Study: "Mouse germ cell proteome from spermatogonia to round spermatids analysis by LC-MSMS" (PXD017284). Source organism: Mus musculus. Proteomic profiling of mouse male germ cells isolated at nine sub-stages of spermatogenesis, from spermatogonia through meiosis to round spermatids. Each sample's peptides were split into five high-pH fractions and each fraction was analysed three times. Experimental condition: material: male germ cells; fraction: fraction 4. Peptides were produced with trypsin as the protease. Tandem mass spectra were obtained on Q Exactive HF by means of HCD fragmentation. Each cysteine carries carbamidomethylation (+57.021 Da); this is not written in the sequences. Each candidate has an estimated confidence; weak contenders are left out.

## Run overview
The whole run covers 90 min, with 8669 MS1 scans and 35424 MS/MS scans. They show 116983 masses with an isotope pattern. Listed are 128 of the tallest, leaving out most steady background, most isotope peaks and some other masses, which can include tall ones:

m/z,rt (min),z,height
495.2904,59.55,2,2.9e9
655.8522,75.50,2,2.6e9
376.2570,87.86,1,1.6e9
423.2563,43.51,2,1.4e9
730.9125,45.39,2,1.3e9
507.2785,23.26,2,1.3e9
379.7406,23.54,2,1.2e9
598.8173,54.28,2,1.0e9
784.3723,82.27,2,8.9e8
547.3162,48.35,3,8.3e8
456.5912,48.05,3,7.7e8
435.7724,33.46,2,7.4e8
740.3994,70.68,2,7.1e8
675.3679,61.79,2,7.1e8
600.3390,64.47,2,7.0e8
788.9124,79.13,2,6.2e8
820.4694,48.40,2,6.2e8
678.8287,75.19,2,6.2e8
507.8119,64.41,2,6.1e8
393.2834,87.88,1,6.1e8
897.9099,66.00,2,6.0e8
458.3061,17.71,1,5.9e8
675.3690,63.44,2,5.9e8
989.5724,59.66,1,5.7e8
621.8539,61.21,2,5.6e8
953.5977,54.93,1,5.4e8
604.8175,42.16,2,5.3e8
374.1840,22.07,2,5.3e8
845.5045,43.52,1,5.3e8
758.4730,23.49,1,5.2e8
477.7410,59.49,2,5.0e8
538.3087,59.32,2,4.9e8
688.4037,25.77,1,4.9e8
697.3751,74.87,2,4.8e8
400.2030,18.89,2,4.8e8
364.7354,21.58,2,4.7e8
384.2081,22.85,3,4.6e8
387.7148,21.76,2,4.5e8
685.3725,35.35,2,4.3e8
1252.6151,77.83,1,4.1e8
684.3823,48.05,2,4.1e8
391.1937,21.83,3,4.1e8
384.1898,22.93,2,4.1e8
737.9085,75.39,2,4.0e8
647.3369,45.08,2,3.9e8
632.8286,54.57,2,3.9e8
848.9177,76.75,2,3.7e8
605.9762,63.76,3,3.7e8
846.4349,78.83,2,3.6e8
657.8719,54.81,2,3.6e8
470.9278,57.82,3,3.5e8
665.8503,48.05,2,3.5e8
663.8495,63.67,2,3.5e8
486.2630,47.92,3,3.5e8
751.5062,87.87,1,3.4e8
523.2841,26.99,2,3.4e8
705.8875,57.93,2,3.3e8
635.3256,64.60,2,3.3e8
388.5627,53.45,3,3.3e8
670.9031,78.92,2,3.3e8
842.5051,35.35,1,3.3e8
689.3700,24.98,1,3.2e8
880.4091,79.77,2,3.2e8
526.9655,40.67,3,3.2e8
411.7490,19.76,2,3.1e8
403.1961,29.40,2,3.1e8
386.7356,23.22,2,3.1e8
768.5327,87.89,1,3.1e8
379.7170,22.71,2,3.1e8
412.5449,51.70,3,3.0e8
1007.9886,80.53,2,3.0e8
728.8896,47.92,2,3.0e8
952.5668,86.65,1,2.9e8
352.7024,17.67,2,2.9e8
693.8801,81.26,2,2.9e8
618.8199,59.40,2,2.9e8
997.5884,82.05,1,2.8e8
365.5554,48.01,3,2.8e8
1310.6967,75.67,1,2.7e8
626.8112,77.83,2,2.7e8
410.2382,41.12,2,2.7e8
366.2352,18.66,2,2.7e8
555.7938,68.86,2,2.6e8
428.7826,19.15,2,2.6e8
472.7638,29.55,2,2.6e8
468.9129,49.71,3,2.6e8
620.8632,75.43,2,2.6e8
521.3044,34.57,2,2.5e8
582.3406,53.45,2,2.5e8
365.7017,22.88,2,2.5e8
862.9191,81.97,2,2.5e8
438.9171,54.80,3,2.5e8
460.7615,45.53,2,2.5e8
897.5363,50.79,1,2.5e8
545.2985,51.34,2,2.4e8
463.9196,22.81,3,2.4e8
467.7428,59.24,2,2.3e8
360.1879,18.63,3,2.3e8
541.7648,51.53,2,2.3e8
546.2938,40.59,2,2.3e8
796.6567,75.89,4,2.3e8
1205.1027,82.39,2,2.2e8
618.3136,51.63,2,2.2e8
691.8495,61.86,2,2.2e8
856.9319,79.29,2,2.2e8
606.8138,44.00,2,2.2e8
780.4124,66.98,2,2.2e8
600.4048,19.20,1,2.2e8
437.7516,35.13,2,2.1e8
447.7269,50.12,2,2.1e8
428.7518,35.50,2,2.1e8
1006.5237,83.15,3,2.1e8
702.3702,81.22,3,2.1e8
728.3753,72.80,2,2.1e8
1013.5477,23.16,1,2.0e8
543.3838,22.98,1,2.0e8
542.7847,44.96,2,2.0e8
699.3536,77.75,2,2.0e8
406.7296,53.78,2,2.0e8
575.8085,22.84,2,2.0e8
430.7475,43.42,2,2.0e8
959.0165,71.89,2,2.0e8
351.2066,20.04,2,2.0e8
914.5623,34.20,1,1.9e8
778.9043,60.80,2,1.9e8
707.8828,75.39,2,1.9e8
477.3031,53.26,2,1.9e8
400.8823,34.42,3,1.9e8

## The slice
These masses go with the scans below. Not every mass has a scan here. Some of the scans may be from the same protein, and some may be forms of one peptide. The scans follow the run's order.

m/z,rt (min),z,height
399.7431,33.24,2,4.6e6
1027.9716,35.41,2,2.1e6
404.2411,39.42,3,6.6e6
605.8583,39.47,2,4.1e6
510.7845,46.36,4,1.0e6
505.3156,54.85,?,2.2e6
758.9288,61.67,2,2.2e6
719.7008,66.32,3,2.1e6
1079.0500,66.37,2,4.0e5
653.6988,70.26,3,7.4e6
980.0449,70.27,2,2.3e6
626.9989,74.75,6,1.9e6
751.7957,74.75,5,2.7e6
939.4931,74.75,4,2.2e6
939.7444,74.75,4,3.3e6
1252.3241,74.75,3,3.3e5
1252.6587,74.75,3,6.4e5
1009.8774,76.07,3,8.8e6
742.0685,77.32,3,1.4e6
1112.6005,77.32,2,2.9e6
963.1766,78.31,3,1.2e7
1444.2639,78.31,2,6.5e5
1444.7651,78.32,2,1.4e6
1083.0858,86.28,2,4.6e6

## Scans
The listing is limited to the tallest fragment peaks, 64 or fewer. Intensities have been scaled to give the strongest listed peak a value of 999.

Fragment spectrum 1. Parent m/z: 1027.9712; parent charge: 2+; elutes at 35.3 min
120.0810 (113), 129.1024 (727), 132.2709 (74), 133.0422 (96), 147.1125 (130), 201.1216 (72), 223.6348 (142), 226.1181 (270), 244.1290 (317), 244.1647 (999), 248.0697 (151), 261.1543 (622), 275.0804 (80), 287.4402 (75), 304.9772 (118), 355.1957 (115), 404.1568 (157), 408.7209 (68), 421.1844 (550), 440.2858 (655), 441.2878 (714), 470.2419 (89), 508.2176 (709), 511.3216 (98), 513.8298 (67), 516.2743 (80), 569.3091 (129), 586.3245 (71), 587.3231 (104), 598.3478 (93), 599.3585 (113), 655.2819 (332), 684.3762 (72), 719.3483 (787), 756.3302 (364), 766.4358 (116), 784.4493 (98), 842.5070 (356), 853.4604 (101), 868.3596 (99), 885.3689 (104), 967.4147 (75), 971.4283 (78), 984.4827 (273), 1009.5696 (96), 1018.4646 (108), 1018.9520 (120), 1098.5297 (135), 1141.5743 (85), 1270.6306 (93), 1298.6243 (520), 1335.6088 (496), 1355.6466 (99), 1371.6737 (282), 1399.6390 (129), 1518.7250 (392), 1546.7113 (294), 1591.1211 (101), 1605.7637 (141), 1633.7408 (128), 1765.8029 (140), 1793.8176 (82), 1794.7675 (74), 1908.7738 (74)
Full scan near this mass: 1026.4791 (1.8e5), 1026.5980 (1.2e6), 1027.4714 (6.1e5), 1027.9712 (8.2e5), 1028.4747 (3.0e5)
Leading candidate: LSSGMSRPPANAETFSCNK selected as M+1 (secure)
Source protein: Structural maintenance of chromosomes flexible hinge domain-containing protein 1 (Smchd1, Q6P5D8)
Ions assigned:
120.08  immonium F
129.10  y1-H2O
133.04  immonium C(cam)
147.11  y1
201.12  b2
244.13  y2-NH3
248.07  int. SC
261.15  y2
275.08  int. CN
404.16  y3-NH3
421.18  y3
508.22  y4
655.28  y5
719.35  b7
756.33  y6
868.36  y7-NH3
885.37  y7
984.48  b10
1018.46  prec-H2O²⁺
1018.95  prec-NH3²⁺
1098.53  b11
1298.62  b13
1335.61  y12
1399.64  b14
1518.73  a15
1546.71  b15
1605.76  a16
1633.74  b16
1793.82  b17

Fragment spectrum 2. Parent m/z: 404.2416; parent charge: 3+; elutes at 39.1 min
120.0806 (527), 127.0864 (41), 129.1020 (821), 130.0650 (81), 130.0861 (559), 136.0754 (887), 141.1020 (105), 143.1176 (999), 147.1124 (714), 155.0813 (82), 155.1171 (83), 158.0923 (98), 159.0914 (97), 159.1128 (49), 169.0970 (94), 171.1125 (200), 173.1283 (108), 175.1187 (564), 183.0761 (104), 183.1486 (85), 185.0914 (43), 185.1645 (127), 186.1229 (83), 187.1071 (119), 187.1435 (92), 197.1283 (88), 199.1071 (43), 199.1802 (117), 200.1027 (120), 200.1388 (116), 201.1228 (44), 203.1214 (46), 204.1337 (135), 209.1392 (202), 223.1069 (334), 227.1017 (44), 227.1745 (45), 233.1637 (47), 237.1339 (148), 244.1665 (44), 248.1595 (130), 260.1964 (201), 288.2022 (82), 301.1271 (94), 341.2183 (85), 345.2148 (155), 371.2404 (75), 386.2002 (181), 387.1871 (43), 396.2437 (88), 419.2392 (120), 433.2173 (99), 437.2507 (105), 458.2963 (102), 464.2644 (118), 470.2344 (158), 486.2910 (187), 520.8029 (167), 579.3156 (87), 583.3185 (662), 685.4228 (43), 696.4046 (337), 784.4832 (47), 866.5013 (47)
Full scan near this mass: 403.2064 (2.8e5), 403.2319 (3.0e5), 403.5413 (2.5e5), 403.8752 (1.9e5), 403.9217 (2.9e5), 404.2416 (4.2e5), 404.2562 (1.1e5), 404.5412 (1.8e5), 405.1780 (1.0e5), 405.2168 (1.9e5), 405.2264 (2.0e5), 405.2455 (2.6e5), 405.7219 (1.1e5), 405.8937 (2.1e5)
Leading candidate: GIITRPDLPTK (secure)
Source protein: Structural maintenance of chromosomes flexible hinge domain-containing protein 1 (Smchd1, Q6P5D8)
Ions assigned:
129.10  y1-H2O
130.09  y1-NH3
143.12  a2
147.11  y1
171.11  b2
248.16  y2
345.21  y3
371.24  int. ITR
458.30  y4
464.26  y8²⁺
470.23  int. TRPD
520.80  y9²⁺
866.50  b8

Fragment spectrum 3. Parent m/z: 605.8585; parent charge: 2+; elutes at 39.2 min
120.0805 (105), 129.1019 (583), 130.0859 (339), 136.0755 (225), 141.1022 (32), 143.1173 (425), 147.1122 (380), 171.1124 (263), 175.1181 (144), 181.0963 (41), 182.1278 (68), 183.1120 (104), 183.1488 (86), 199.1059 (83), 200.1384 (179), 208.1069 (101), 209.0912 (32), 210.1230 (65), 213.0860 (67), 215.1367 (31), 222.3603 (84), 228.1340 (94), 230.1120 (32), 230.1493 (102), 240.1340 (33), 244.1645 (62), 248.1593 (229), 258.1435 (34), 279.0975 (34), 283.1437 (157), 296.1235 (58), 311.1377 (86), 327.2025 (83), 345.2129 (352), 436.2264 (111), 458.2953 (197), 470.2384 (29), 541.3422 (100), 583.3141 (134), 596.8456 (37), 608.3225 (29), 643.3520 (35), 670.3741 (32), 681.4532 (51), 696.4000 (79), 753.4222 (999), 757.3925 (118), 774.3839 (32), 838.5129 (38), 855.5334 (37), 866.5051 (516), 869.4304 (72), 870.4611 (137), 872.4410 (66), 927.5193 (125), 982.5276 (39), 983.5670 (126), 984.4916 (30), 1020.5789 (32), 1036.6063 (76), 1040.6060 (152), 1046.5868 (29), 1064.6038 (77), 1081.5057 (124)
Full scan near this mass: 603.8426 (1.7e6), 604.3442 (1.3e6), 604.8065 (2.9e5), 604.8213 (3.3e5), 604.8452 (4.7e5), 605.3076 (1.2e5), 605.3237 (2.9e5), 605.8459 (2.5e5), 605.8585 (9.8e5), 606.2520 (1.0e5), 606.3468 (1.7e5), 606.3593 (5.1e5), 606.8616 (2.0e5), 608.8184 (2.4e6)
Same neutral mass as scan 2, at another charge and at about the same time. Shared peaks include that scan's b2, b8, y1, y2, y3 and y4.
Leading candidate: GIITRPDLPTK (secure)
Source protein: Structural maintenance of chromosomes flexible hinge domain-containing protein 1 (Smchd1, Q6P5D8)
Ions assigned:
129.10  y1-H2O
130.09  y1-NH3
143.12  a2
147.11  y1
171.11  b2
181.10  int. PT-H2O
199.11  int. PT
213.09  int. PD
215.14  int. IT
230.15  y2-H2O
248.16  y2
327.20  y3-H2O
345.21  y3
458.30  y4
541.34  b5
670.37  y6
753.42  b7
838.51  a8
866.51  b8
927.52  y8
1036.61  a10
1040.61  y9
1046.59  b10-H2O
1064.60  b10

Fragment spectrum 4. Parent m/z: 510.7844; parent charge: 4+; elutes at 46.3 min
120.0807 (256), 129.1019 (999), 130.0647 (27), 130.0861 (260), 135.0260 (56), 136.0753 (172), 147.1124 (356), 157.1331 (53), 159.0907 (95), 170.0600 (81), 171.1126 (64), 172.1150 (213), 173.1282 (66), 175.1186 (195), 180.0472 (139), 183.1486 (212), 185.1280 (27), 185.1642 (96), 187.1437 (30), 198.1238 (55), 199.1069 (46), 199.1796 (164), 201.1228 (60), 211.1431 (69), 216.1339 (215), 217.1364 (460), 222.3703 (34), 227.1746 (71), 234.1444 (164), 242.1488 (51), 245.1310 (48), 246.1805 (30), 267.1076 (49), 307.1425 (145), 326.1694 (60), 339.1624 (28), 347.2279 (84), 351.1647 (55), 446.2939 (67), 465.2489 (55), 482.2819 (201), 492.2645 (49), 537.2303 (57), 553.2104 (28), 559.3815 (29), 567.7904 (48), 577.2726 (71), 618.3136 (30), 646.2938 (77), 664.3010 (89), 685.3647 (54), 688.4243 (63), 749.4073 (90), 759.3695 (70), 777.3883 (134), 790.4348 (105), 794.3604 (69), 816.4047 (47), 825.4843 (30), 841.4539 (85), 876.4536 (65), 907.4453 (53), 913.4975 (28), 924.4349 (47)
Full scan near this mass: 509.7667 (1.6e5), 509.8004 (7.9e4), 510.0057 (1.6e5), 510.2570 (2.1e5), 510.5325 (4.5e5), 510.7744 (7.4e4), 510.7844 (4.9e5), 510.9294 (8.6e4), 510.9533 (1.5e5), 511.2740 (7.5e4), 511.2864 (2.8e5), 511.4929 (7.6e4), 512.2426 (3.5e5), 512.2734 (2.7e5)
Leading candidate: MISKPIDSKDVHELVLSK selected as M+1 (secure)
Source protein: Structural maintenance of chromosomes flexible hinge domain-containing protein 1 (Smchd1, Q6P5D8)
Ions assigned:
129.10  y1-H2O
130.09  y1-NH3
147.11  y1
216.13  y2-H2O
217.14  a2
234.14  y2
245.13  b2
326.17  int. PID
347.23  y3
446.29  y4
492.26  b9-NH3²⁺
559.38  y5
685.36  y12²⁺
688.42  y6
790.43  y14²⁺
825.48  y7

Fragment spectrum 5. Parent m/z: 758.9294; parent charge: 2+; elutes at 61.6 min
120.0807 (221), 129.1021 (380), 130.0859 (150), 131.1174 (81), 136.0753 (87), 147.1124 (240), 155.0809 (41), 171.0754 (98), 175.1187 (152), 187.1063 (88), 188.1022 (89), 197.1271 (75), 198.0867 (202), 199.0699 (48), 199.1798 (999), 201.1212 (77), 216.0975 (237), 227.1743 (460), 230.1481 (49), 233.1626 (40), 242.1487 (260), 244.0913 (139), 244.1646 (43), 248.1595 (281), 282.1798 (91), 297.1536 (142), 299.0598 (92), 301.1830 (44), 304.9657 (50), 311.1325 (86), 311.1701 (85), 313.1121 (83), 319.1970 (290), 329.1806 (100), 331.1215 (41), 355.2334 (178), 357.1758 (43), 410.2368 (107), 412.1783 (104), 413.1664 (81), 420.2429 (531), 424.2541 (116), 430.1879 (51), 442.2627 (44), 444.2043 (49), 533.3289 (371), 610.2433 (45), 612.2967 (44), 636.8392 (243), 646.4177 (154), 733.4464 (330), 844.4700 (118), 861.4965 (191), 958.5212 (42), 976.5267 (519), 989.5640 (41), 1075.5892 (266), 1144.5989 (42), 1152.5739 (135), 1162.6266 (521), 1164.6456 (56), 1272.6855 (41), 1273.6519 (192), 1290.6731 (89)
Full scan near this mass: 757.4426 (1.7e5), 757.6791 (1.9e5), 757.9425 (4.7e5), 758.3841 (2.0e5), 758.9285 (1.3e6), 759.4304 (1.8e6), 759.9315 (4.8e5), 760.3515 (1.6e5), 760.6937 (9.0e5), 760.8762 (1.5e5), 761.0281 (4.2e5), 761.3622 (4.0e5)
Leading candidate: LLQSVDQSLLTATK (secure)
Source protein: Structural maintenance of chromosomes flexible hinge domain-containing protein 1 (Smchd1, Q6P5D8)
Ions assigned:
129.10  y1-H2O
130.09  y1-NH3
147.11  y1
187.11  int. SV
188.10  int. QS-CO
198.09  int. QS-H2O
199.18  a2
201.12  int. SL
216.10  int. QS
227.17  b2
230.15  y2-H2O
242.15  int. LQ
244.09  int. DQ
248.16  y2
301.18  y3-H2O
311.17  int. LQS-H2O
313.11  int. DQS-H2O
319.20  y3
329.18  int. LQS
331.12  int. DQS
355.23  b3
420.24  y4
424.25  b4-H2O
430.19  int. QSVD
442.26  b4
444.20  int. DQSL
533.33  y5
636.84  y12-H2O²⁺
646.42  y6
733.45  y7
844.47  y8-NH3
861.50  y8
958.52  y9-H2O
976.53  y9
1075.59  y10
1144.60  y11-H2O
1162.63  y11
1272.69  y12-H2O
1273.65  y12-NH3
1290.67  y12

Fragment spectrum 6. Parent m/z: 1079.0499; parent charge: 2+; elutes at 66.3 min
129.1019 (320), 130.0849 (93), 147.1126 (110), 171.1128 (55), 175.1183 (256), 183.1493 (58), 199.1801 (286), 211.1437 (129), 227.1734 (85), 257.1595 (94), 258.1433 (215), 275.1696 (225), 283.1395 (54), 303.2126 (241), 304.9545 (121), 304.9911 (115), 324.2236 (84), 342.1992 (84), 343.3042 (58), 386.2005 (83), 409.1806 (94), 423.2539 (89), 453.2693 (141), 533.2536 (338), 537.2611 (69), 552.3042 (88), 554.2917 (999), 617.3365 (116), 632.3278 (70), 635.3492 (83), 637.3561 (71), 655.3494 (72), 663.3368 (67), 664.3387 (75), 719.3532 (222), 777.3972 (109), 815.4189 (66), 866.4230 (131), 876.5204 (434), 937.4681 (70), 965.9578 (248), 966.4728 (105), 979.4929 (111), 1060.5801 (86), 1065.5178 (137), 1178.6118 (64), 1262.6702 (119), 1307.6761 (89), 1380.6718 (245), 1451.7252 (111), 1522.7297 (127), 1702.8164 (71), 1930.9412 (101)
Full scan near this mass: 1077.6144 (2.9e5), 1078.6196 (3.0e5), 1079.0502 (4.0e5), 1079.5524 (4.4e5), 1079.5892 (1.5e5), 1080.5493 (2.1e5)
Leading candidate: LLPSSHAACLQIFSVEEQK (secure)
Source protein: Structural maintenance of chromosomes flexible hinge domain-containing protein 1 (Smchd1, Q6P5D8)
Ions assigned:
129.10  y1-H2O
130.08  y1-NH3
147.11  y1
183.15  int. LP-CO
199.18  a2
211.14  int. LP
227.17  b2
257.16  y2-H2O
258.14  y2-NH3
275.17  y2
324.22  b3
386.20  y3-H2O
409.18  int. PSSH
533.25  y4
554.29  y9²⁺
617.34  b6-H2O
632.33  y5
635.35  b6
719.35  y6
866.42  y7
937.47  b9
965.96  y17²⁺
979.49  y8
1178.61  b11
1380.67  y11
1451.73  y12
1522.73  y13
1930.94  y17

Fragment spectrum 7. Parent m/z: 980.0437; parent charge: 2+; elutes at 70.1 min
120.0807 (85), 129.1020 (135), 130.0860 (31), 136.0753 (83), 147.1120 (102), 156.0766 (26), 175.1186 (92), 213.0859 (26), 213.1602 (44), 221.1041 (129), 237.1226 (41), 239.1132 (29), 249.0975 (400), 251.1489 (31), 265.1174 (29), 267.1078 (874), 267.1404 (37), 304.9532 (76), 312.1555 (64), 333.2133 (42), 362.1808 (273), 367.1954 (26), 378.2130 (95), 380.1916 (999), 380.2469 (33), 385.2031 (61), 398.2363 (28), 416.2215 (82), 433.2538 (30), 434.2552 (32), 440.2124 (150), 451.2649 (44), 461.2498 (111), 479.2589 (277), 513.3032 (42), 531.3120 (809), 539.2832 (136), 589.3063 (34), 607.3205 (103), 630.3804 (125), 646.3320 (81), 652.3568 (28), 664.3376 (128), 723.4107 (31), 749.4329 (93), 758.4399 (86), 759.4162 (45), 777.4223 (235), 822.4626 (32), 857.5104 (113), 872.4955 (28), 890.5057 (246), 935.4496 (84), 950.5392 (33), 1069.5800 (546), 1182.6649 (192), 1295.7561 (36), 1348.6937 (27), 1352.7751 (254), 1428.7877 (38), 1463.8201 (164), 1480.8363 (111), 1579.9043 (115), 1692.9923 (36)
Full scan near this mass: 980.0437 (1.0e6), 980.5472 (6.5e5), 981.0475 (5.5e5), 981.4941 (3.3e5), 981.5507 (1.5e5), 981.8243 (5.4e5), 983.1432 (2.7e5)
Leading candidate: EHLVQGLLPDVQVPTSVK (secure)
Source protein: Structural maintenance of chromosomes flexible hinge domain-containing protein 1 (Smchd1, Q6P5D8)
Ions assigned:
129.10  y1-H2O
130.09  y1-NH3
147.11  y1
213.09  int. PD
213.16  int. LV
239.11  a2
249.10  b2-H2O
251.15  int. HL
267.11  b2
312.16  int. PDV
333.21  y3
362.18  b3-H2O
380.19  b3
398.24  int. LVQG
434.26  y4
440.21  int. PDVQ
451.26  a4
461.25  b4-H2O
479.26  b4
513.30  y5-H2O
531.31  y5
539.28  int. PDVQV
589.31  b5-H2O
607.32  b5
630.38  y6
646.33  b6-H2O
664.34  b6
749.43  a7
758.44  y7
759.42  b7-H2O
777.42  b7
857.51  y8
872.50  b8-H2O
890.51  b8
1069.58  y10
1182.66  y11
1295.76  y12
1352.78  y13
1428.79  b13
1463.82  y14-NH3
1480.84  y14
1579.90  y15
1692.99  y16

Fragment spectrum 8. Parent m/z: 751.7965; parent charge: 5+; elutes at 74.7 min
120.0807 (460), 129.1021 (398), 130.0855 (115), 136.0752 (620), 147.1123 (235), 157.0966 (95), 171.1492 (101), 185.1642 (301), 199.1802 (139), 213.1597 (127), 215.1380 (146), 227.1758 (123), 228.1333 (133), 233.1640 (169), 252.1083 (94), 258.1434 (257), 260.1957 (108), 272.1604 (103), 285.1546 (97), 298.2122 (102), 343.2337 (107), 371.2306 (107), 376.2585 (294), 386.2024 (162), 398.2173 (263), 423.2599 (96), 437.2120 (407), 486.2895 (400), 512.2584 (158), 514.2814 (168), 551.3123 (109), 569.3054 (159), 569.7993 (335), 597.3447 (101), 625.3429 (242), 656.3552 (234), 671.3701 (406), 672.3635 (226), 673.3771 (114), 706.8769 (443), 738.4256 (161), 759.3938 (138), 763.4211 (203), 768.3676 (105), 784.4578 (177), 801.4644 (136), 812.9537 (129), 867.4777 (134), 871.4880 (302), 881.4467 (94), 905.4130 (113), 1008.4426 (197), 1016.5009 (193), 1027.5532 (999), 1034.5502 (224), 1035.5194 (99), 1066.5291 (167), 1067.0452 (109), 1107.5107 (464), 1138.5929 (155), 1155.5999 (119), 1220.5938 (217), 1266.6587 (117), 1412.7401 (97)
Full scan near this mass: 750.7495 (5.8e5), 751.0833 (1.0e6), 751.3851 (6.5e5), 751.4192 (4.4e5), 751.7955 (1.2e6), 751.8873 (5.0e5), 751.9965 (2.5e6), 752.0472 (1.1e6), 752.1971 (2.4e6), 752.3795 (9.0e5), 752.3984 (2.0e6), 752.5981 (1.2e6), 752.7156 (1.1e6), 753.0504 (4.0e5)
Leading candidate: FLHNLIEEEKEKDSFTAVVITGVQPEHIQYLK (secure)
Source protein: Structural maintenance of chromosomes flexible hinge domain-containing protein 1 (Smchd1, Q6P5D8)
Ions assigned:
120.08  immonium F
129.10  y1-H2O
130.09  y1-NH3
136.08  immonium Y
147.11  y1
157.10  int. GV
185.16  int. VI-CO
199.18  int. LI-CO
213.16  int. VI
215.14  int. IT
227.18  int. LI
228.13  int. NL
233.16  a2
252.11  int. HN
258.14  int. EK
260.20  y2
272.16  int. TAV
285.15  int. GVQ
371.23  int. TAVV
386.20  int. TGVQ
398.22  b3
423.26  y3
512.26  b4
514.28  y8²⁺
551.31  y4
569.31  y9-H2O²⁺
569.80  y9-NH3²⁺
597.34  a5
625.34  b5
656.36  y11²⁺
706.88  y12²⁺
738.43  b6
763.42  y13²⁺
768.37  int. PEHIQY
801.46  y6
812.95  y14²⁺
867.48  b7
1016.50  b17²⁺
1027.55  y8
1138.59  y9-NH3
1155.60  y9
1412.74  y12

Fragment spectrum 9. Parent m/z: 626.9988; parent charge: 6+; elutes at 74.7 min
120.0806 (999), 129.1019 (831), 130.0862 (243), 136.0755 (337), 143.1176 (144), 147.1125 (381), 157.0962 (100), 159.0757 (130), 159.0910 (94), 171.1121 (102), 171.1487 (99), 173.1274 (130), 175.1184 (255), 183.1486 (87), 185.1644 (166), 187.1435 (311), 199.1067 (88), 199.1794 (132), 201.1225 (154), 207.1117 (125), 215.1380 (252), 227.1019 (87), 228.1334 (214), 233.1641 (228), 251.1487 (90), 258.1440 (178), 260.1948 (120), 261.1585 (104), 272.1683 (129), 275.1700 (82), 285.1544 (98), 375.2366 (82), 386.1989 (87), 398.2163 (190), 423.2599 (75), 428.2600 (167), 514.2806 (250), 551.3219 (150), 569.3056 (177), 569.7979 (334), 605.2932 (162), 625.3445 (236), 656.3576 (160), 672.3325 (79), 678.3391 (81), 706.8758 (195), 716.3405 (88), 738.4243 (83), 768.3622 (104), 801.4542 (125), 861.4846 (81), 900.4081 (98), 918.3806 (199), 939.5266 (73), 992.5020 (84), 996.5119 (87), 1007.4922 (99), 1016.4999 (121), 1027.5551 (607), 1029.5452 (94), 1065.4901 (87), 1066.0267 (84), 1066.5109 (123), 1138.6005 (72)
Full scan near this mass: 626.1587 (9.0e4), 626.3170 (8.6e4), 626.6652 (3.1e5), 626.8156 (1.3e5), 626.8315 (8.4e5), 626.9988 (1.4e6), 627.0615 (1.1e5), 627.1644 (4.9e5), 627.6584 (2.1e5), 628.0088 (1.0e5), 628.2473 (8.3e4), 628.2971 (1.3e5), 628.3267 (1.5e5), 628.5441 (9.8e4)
Leading candidate: FLHNLIEEEKEKDSFTAVVITGVQPEHIQYLK selected as M+2 (probable)
Source protein: Structural maintenance of chromosomes flexible hinge domain-containing protein 1 (Smchd1, Q6P5D8)
Ions assigned:
120.08  immonium F
129.10  y1-H2O
130.09  y1-NH3
136.08  immonium Y
143.12  int. AV-CO
147.11  y1
157.10  int. GV
159.08  int. TG
171.11  int. AV
187.14  int. IT-CO
199.11  int. PE-CO
215.14  int. IT
227.10  int. PE
228.13  int. NL
233.16  a2
251.15  int. LH
258.14  int. EK
260.19  y2
261.16  b2
285.15  int. GVQ
386.20  int. TGVQ
398.22  b3
423.26  y3
514.28  y8²⁺
551.32  y4
569.31  y9-H2O²⁺
569.80  y9-NH3²⁺
625.34  b5
656.36  y11²⁺
706.88  y12²⁺
738.42  b6
768.36  int. PEHIQY
801.45  y6
939.53  y17-H2O²⁺
996.51  b8
1007.49  b17-H2O²⁺
1016.50  b17²⁺
1027.56  y8
1066.03  b18²⁺
1138.60  y9-NH3

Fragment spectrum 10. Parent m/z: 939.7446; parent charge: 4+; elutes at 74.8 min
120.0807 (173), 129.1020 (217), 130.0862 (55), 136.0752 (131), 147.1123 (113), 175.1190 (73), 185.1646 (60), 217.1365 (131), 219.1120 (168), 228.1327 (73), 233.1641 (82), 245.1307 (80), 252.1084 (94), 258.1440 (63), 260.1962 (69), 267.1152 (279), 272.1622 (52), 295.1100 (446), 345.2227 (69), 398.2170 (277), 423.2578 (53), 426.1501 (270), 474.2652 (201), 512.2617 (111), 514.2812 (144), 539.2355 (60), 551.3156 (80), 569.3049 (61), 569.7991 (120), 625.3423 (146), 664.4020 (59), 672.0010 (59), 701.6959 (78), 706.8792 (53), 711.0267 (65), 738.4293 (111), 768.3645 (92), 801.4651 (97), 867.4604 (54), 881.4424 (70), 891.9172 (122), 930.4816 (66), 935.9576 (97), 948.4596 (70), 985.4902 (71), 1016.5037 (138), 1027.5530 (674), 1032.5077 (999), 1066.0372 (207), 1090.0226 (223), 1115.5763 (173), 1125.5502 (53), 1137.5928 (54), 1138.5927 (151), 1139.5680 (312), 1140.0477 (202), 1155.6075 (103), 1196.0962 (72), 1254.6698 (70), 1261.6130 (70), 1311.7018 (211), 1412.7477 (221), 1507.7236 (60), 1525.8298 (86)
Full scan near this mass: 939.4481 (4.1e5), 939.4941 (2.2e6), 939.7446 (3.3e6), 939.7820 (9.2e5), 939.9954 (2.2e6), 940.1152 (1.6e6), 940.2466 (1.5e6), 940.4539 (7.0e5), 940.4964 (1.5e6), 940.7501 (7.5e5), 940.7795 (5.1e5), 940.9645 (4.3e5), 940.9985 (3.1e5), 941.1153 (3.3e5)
Leading candidate: FLHNLIEEEKEKDSFTAVVITGVQPEHIQYLK selected as M+1 (secure)
Source protein: Structural maintenance of chromosomes flexible hinge domain-containing protein 1 (Smchd1, Q6P5D8)
Ions assigned:
120.08  immonium F
129.10  y1-H2O
130.09  y1-NH3
136.08  immonium Y
147.11  y1
228.13  int. NL
233.16  a2
252.11  int. HN
258.14  int. EK
260.20  y2
398.22  b3
423.26  y3
512.26  b4
514.28  y8²⁺
551.32  y4
569.30  y9-H2O²⁺
569.80  y9-NH3²⁺
625.34  b5
664.40  y5
706.88  y12²⁺
711.03  b18³⁺
738.43  b6
768.36  int. PEHIQY
801.47  y6
867.46  b7
1016.50  b17²⁺
1027.55  y8
1066.04  b18²⁺
1115.58  b19²⁺
1125.55  b9
1137.59  y9-H2O
1138.59  y9-NH3
1155.61  y9
1254.67  y10
1311.70  y11
1412.75  y12
1525.83  y13

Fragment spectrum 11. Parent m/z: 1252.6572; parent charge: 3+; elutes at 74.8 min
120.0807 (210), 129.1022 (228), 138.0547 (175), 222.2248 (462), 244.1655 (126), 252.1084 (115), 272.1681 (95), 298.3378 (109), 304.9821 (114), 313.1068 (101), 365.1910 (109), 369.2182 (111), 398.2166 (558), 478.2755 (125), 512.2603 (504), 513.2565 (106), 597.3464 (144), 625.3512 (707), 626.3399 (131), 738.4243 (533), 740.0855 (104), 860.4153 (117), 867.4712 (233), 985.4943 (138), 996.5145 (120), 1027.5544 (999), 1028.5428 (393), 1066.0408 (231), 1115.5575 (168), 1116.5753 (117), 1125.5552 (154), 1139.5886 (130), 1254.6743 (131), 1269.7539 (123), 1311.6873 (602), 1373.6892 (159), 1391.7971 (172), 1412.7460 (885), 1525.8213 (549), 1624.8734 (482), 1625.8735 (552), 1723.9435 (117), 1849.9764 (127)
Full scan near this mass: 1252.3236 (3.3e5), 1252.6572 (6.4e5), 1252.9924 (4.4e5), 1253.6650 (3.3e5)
Leading candidate: FLHNLIEEEKEKDSFTAVVITGVQPEHIQYLK selected as M+1 (probable)
Source protein: Structural maintenance of chromosomes flexible hinge domain-containing protein 1 (Smchd1, Q6P5D8)
Ions assigned:
120.08  immonium F
129.10  y1-H2O
252.11  int. HN
365.19  int. LHN
398.22  b3
478.28  int. LHNL
512.26  b4
597.35  a5
625.35  b5
738.42  b6
867.47  b7
996.51  b8
1027.55  y8
1066.04  b18²⁺
1115.56  b19²⁺
1125.56  b9
1254.67  y10
1311.69  y11
1412.75  y12
1525.82  y13
1624.87  y14
1625.87  y14+i
1723.94  y15

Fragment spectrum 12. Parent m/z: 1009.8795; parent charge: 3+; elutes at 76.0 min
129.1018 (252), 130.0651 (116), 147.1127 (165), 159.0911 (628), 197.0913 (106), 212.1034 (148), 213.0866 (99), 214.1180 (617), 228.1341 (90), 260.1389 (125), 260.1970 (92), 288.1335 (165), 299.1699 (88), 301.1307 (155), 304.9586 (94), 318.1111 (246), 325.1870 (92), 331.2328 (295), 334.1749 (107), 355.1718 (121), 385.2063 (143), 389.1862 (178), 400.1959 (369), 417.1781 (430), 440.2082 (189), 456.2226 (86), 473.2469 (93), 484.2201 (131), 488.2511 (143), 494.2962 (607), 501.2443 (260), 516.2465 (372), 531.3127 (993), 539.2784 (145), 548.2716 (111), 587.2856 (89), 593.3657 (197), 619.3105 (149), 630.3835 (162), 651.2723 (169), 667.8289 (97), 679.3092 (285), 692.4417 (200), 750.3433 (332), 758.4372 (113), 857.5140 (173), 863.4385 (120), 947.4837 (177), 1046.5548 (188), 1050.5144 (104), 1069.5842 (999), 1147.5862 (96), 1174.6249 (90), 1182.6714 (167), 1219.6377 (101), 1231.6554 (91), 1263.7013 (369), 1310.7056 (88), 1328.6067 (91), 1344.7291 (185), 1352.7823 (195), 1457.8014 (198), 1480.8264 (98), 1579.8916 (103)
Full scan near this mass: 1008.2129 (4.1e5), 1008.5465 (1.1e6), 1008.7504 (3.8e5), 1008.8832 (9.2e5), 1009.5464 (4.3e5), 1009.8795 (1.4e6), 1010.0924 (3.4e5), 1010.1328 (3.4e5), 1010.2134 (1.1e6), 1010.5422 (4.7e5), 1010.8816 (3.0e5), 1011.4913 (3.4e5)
Leading candidate: VNWTPEVNKEHLVQGLLPDVQVPTSVK selected as M+1 (secure)
Source protein: Structural maintenance of chromosomes flexible hinge domain-containing protein 1 (Smchd1, Q6P5D8)
Ions assigned:
129.10  y1-H2O
147.11  y1
159.09  immonium W
197.09  b2-NH3
213.09  int. PD
214.12  b2
228.13  int. VQ
260.14  int. WT-CO
288.13  int. WT
299.17  int. QGL
301.13  int. NW
325.19  int. QVP
385.21  int. VPTS
400.20  b3
473.25  a4
484.22  b4-NH3
501.24  b4
531.31  y5
539.28  int. PDVQV
630.38  y6
667.83  b11²⁺
758.44  y7
857.51  y8
1069.58  y10
1182.67  y11
1263.70  y23²⁺
1352.78  y13
1480.83  y14
1579.89  y15

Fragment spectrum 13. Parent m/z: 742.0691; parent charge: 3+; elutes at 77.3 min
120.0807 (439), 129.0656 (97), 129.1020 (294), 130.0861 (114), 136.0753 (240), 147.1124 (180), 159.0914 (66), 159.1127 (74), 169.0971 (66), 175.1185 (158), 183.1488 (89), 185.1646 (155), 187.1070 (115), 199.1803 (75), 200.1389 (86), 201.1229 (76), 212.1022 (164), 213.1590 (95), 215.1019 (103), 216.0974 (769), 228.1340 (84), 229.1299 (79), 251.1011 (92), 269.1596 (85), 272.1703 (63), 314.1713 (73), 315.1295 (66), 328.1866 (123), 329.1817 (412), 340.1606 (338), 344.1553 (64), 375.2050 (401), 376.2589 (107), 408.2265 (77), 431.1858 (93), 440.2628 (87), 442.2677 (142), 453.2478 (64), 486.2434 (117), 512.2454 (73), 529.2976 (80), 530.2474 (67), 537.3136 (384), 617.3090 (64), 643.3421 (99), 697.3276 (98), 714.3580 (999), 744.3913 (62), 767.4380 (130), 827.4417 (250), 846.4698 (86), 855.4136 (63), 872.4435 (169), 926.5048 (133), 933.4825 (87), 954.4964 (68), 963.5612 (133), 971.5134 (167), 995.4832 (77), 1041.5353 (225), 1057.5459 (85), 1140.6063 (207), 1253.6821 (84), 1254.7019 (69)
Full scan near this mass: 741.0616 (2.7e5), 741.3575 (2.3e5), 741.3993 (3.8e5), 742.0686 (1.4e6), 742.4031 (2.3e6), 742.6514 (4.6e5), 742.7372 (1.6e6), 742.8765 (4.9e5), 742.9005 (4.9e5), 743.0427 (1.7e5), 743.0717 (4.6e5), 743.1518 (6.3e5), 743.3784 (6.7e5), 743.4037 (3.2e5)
Leading candidate: TNILSSQQVIVDVLPNQPMK (secure)
Source protein: Structural maintenance of chromosomes flexible hinge domain-containing protein 1 (Smchd1, Q6P5D8)
Ions assigned:
129.10  y1-H2O
130.09  y1-NH3
147.11  y1
185.16  int. VI-CO
187.11  int. VD-CO
200.14  int. NI-CO
201.12  int. LS
212.10  int. PN
213.16  int. VI
215.10  int. VD
216.10  b2
228.13  int. NI
314.17  int. VDV
328.19  int. IVD
329.18  b3
340.16  int. PNQ
344.16  int. SQQ
375.21  y3
431.19  int. SSQQ
442.27  b4
453.25  int. LPNQ
529.30  b5
617.31  y5
697.33  y6-NH3
714.36  y6
744.39  b7
827.44  y7
855.41  b8-NH3
872.44  b8
926.50  y8
954.50  b9-NH3
971.51  b9
1041.54  y9
1140.61  y10
1253.68  y11

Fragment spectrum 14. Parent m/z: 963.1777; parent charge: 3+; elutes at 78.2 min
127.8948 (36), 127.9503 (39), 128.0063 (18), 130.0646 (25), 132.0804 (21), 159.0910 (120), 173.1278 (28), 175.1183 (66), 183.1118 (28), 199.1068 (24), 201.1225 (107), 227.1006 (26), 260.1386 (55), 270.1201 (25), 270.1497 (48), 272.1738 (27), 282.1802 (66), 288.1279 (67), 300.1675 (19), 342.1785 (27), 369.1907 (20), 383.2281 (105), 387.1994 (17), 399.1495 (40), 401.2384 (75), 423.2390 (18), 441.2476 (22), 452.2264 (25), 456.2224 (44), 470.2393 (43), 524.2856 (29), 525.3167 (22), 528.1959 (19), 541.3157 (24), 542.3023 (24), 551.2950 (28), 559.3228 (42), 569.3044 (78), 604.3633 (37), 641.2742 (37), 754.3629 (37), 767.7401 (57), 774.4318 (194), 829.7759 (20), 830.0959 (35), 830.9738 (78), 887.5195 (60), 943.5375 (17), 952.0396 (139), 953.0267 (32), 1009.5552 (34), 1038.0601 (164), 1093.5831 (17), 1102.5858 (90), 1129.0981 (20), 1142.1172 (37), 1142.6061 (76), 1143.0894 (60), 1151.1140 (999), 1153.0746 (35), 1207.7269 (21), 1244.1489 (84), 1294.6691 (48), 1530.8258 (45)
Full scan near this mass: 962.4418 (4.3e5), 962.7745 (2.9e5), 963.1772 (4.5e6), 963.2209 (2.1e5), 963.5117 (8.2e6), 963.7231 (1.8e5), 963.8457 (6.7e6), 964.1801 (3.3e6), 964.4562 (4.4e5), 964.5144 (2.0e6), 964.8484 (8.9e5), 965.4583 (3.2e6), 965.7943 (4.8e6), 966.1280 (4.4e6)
Leading candidate: LSVTWPEGDELLPNEVRPAGTPIGALR (secure)
Source protein: Structural maintenance of chromosomes flexible hinge domain-containing protein 1 (Smchd1, Q6P5D8)
Ions assigned:
159.09  immonium W
173.13  a2
175.12  y1
183.11  b2-H2O
199.11  int. TP
201.12  b2
227.10  int. PE
282.18  b3-H2O
369.19  int. VTW-H2O
383.23  b4-H2O
387.20  int. VTW
399.15  int. PEGD
401.24  b4
528.20  int. PEGDE
569.30  b5-H2O
604.36  y12²⁺
641.27  int. PEGDEL
774.43  y15²⁺
830.97  y16²⁺
887.52  y17²⁺
943.54  y18-NH3²⁺
952.04  y18²⁺
1009.56  y19²⁺
1038.06  y20²⁺
1093.58  y21-H2O²⁺
1102.59  y21²⁺
1142.12  y22-H2O²⁺
1142.61  y22-NH3²⁺
1151.11  y22²⁺
1207.73  y12
1244.15  y23²⁺
1294.67  y24²⁺
1530.83  y15-NH3

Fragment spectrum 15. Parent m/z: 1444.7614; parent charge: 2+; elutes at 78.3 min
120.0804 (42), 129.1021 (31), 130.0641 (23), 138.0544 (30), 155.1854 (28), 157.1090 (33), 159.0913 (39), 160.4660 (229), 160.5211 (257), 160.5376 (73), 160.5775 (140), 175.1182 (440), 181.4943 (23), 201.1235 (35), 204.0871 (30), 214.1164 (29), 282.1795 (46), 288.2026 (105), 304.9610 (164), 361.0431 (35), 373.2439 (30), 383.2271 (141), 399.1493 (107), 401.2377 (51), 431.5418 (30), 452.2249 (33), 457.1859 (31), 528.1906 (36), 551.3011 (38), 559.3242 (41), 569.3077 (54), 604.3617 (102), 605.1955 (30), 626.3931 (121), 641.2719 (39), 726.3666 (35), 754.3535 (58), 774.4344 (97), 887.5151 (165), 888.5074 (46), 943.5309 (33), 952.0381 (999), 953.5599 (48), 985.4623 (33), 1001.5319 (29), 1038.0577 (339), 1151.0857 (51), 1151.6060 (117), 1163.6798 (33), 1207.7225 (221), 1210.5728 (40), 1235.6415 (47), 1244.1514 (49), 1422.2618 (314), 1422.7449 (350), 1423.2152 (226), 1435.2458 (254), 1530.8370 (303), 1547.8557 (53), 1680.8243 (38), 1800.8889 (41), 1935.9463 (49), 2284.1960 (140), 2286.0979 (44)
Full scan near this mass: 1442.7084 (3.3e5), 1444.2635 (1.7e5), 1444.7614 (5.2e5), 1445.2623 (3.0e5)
Leading candidate: LSVTWPEGDELLPNEVRPAGTPIGALR selected as M+1 (probable)
Source protein: Structural maintenance of chromosomes flexible hinge domain-containing protein 1 (Smchd1, Q6P5D8)
Ions assigned:
157.11  y1-H2O
159.09  immonium W
175.12  y1
201.12  b2
282.18  b3-H2O
288.20  y2
373.24  a4
383.23  b4-H2O
399.15  int. PEGD
401.24  b4
528.19  int. PEGDE
569.31  b5-H2O
626.39  y6
641.27  int. PEGDEL
774.43  y15²⁺
887.52  y17²⁺
943.53  y18-NH3²⁺
952.04  y18²⁺
985.46  b9
1038.06  y20²⁺
1207.72  y12
1235.64  y23-NH3²⁺
1244.15  y23²⁺
1435.25  prec-H2O²⁺
1530.84  y15-NH3
1547.86  y15
1680.82  b15
2284.20  y22-NH3

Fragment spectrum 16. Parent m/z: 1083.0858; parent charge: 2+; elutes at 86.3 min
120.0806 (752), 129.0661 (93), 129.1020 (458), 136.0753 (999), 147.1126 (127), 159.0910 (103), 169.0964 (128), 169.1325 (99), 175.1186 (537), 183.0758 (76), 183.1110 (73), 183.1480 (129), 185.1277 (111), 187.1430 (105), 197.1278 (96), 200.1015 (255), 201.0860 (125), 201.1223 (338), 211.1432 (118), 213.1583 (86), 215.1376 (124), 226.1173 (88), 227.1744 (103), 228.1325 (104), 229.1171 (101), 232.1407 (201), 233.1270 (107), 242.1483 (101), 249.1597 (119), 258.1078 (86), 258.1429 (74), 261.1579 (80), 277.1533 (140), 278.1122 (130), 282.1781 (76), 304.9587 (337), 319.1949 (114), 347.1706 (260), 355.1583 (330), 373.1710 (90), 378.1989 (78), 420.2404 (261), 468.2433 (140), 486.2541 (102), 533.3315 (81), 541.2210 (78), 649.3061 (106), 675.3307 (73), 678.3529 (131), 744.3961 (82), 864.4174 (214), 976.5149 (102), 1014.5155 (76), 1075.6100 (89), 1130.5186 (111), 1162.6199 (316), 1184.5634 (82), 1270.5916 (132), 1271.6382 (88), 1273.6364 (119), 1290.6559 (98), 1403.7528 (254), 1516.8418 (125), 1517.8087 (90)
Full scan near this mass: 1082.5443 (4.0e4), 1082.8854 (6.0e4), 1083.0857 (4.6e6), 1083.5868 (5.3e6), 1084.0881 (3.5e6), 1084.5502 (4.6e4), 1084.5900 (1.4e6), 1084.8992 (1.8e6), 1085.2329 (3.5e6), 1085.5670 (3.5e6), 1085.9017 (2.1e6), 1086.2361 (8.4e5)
Relative to scan 5, this peptide measures about 648.31 Da heavier. Recurring here: scan 5's y1, y3, y4, y5, y9, y10, y11 and y12.
Leading candidate: DGVTLYLLQSVDQSLLTATK (secure)
Source protein: Structural maintenance of chromosomes flexible hinge domain-containing protein 1 (Smchd1, Q6P5D8)
Ions assigned:
129.10  y1-H2O
136.08  immonium Y
147.11  y1
258.14  int. GVT
319.19  y3
355.16  b4-H2O
373.17  b4
378.20  int. TLY
420.24  y4
468.24  b5-H2O
486.25  b5
533.33  y5
649.31  b6
744.40  b7-H2O
976.51  y9
1075.61  y10
1162.62  y11
1273.64  y12-NH3
1290.66  y12
1403.75  y13
1516.84  y14

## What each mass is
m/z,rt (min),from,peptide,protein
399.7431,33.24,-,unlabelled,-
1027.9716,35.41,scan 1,LSSGMSRPPANAETFSCNK selected as M+1,Smchd1
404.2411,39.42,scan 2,GIITRPDLPTK,Smchd1
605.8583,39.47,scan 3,GIITRPDLPTK,Smchd1
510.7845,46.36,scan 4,MISKPIDSKDVHELVLSK selected as M+1,Smchd1
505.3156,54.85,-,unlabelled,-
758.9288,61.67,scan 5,LLQSVDQSLLTATK,Smchd1
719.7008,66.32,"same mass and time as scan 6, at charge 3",LLPSSHAACLQIFSVEEQK,Smchd1
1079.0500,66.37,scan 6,LLPSSHAACLQIFSVEEQK,Smchd1
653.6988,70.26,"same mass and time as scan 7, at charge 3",EHLVQGLLPDVQVPTSVK,Smchd1
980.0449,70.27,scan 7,EHLVQGLLPDVQVPTSVK,Smchd1
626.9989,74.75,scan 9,FLHNLIEEEKEKDSFTAVVITGVQPEHIQYLK selected as M+2,Smchd1
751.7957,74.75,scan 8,FLHNLIEEEKEKDSFTAVVITGVQPEHIQYLK,Smchd1
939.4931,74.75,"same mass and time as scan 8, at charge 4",FLHNLIEEEKEKDSFTAVVITGVQPEHIQYLK,Smchd1
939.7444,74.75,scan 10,FLHNLIEEEKEKDSFTAVVITGVQPEHIQYLK selected as M+1,Smchd1
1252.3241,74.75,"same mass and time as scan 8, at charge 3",FLHNLIEEEKEKDSFTAVVITGVQPEHIQYLK,Smchd1
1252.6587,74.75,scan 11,FLHNLIEEEKEKDSFTAVVITGVQPEHIQYLK selected as M+1,Smchd1
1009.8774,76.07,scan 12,VNWTPEVNKEHLVQGLLPDVQVPTSVK selected as M+1,Smchd1
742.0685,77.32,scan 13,TNILSSQQVIVDVLPNQPMK,Smchd1
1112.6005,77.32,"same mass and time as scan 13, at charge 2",TNILSSQQVIVDVLPNQPMK,Smchd1
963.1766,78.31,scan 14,LSVTWPEGDELLPNEVRPAGTPIGALR,Smchd1
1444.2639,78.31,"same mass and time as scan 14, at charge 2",LSVTWPEGDELLPNEVRPAGTPIGALR,Smchd1
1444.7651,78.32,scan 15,LSVTWPEGDELLPNEVRPAGTPIGALR selected as M+1,Smchd1
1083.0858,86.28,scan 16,DGVTLYLLQSVDQSLLTATK,Smchd1

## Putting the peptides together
- Scans 1, 2, 3, 4, 5, 6, 7, 8, 9, 10, 11, 12, 13, 14, 15 and 16: 11 peptides of Structural maintenance of chromosomes flexible hinge domain-containing protein 1 (Smchd1, Q6P5D8). These scans cover residues 93-112, 252-269, 305-336, 581-591, 693-719, 1031-1049, 1094-1120, 1418-1436 and 1472-1491 of its 2007 residues.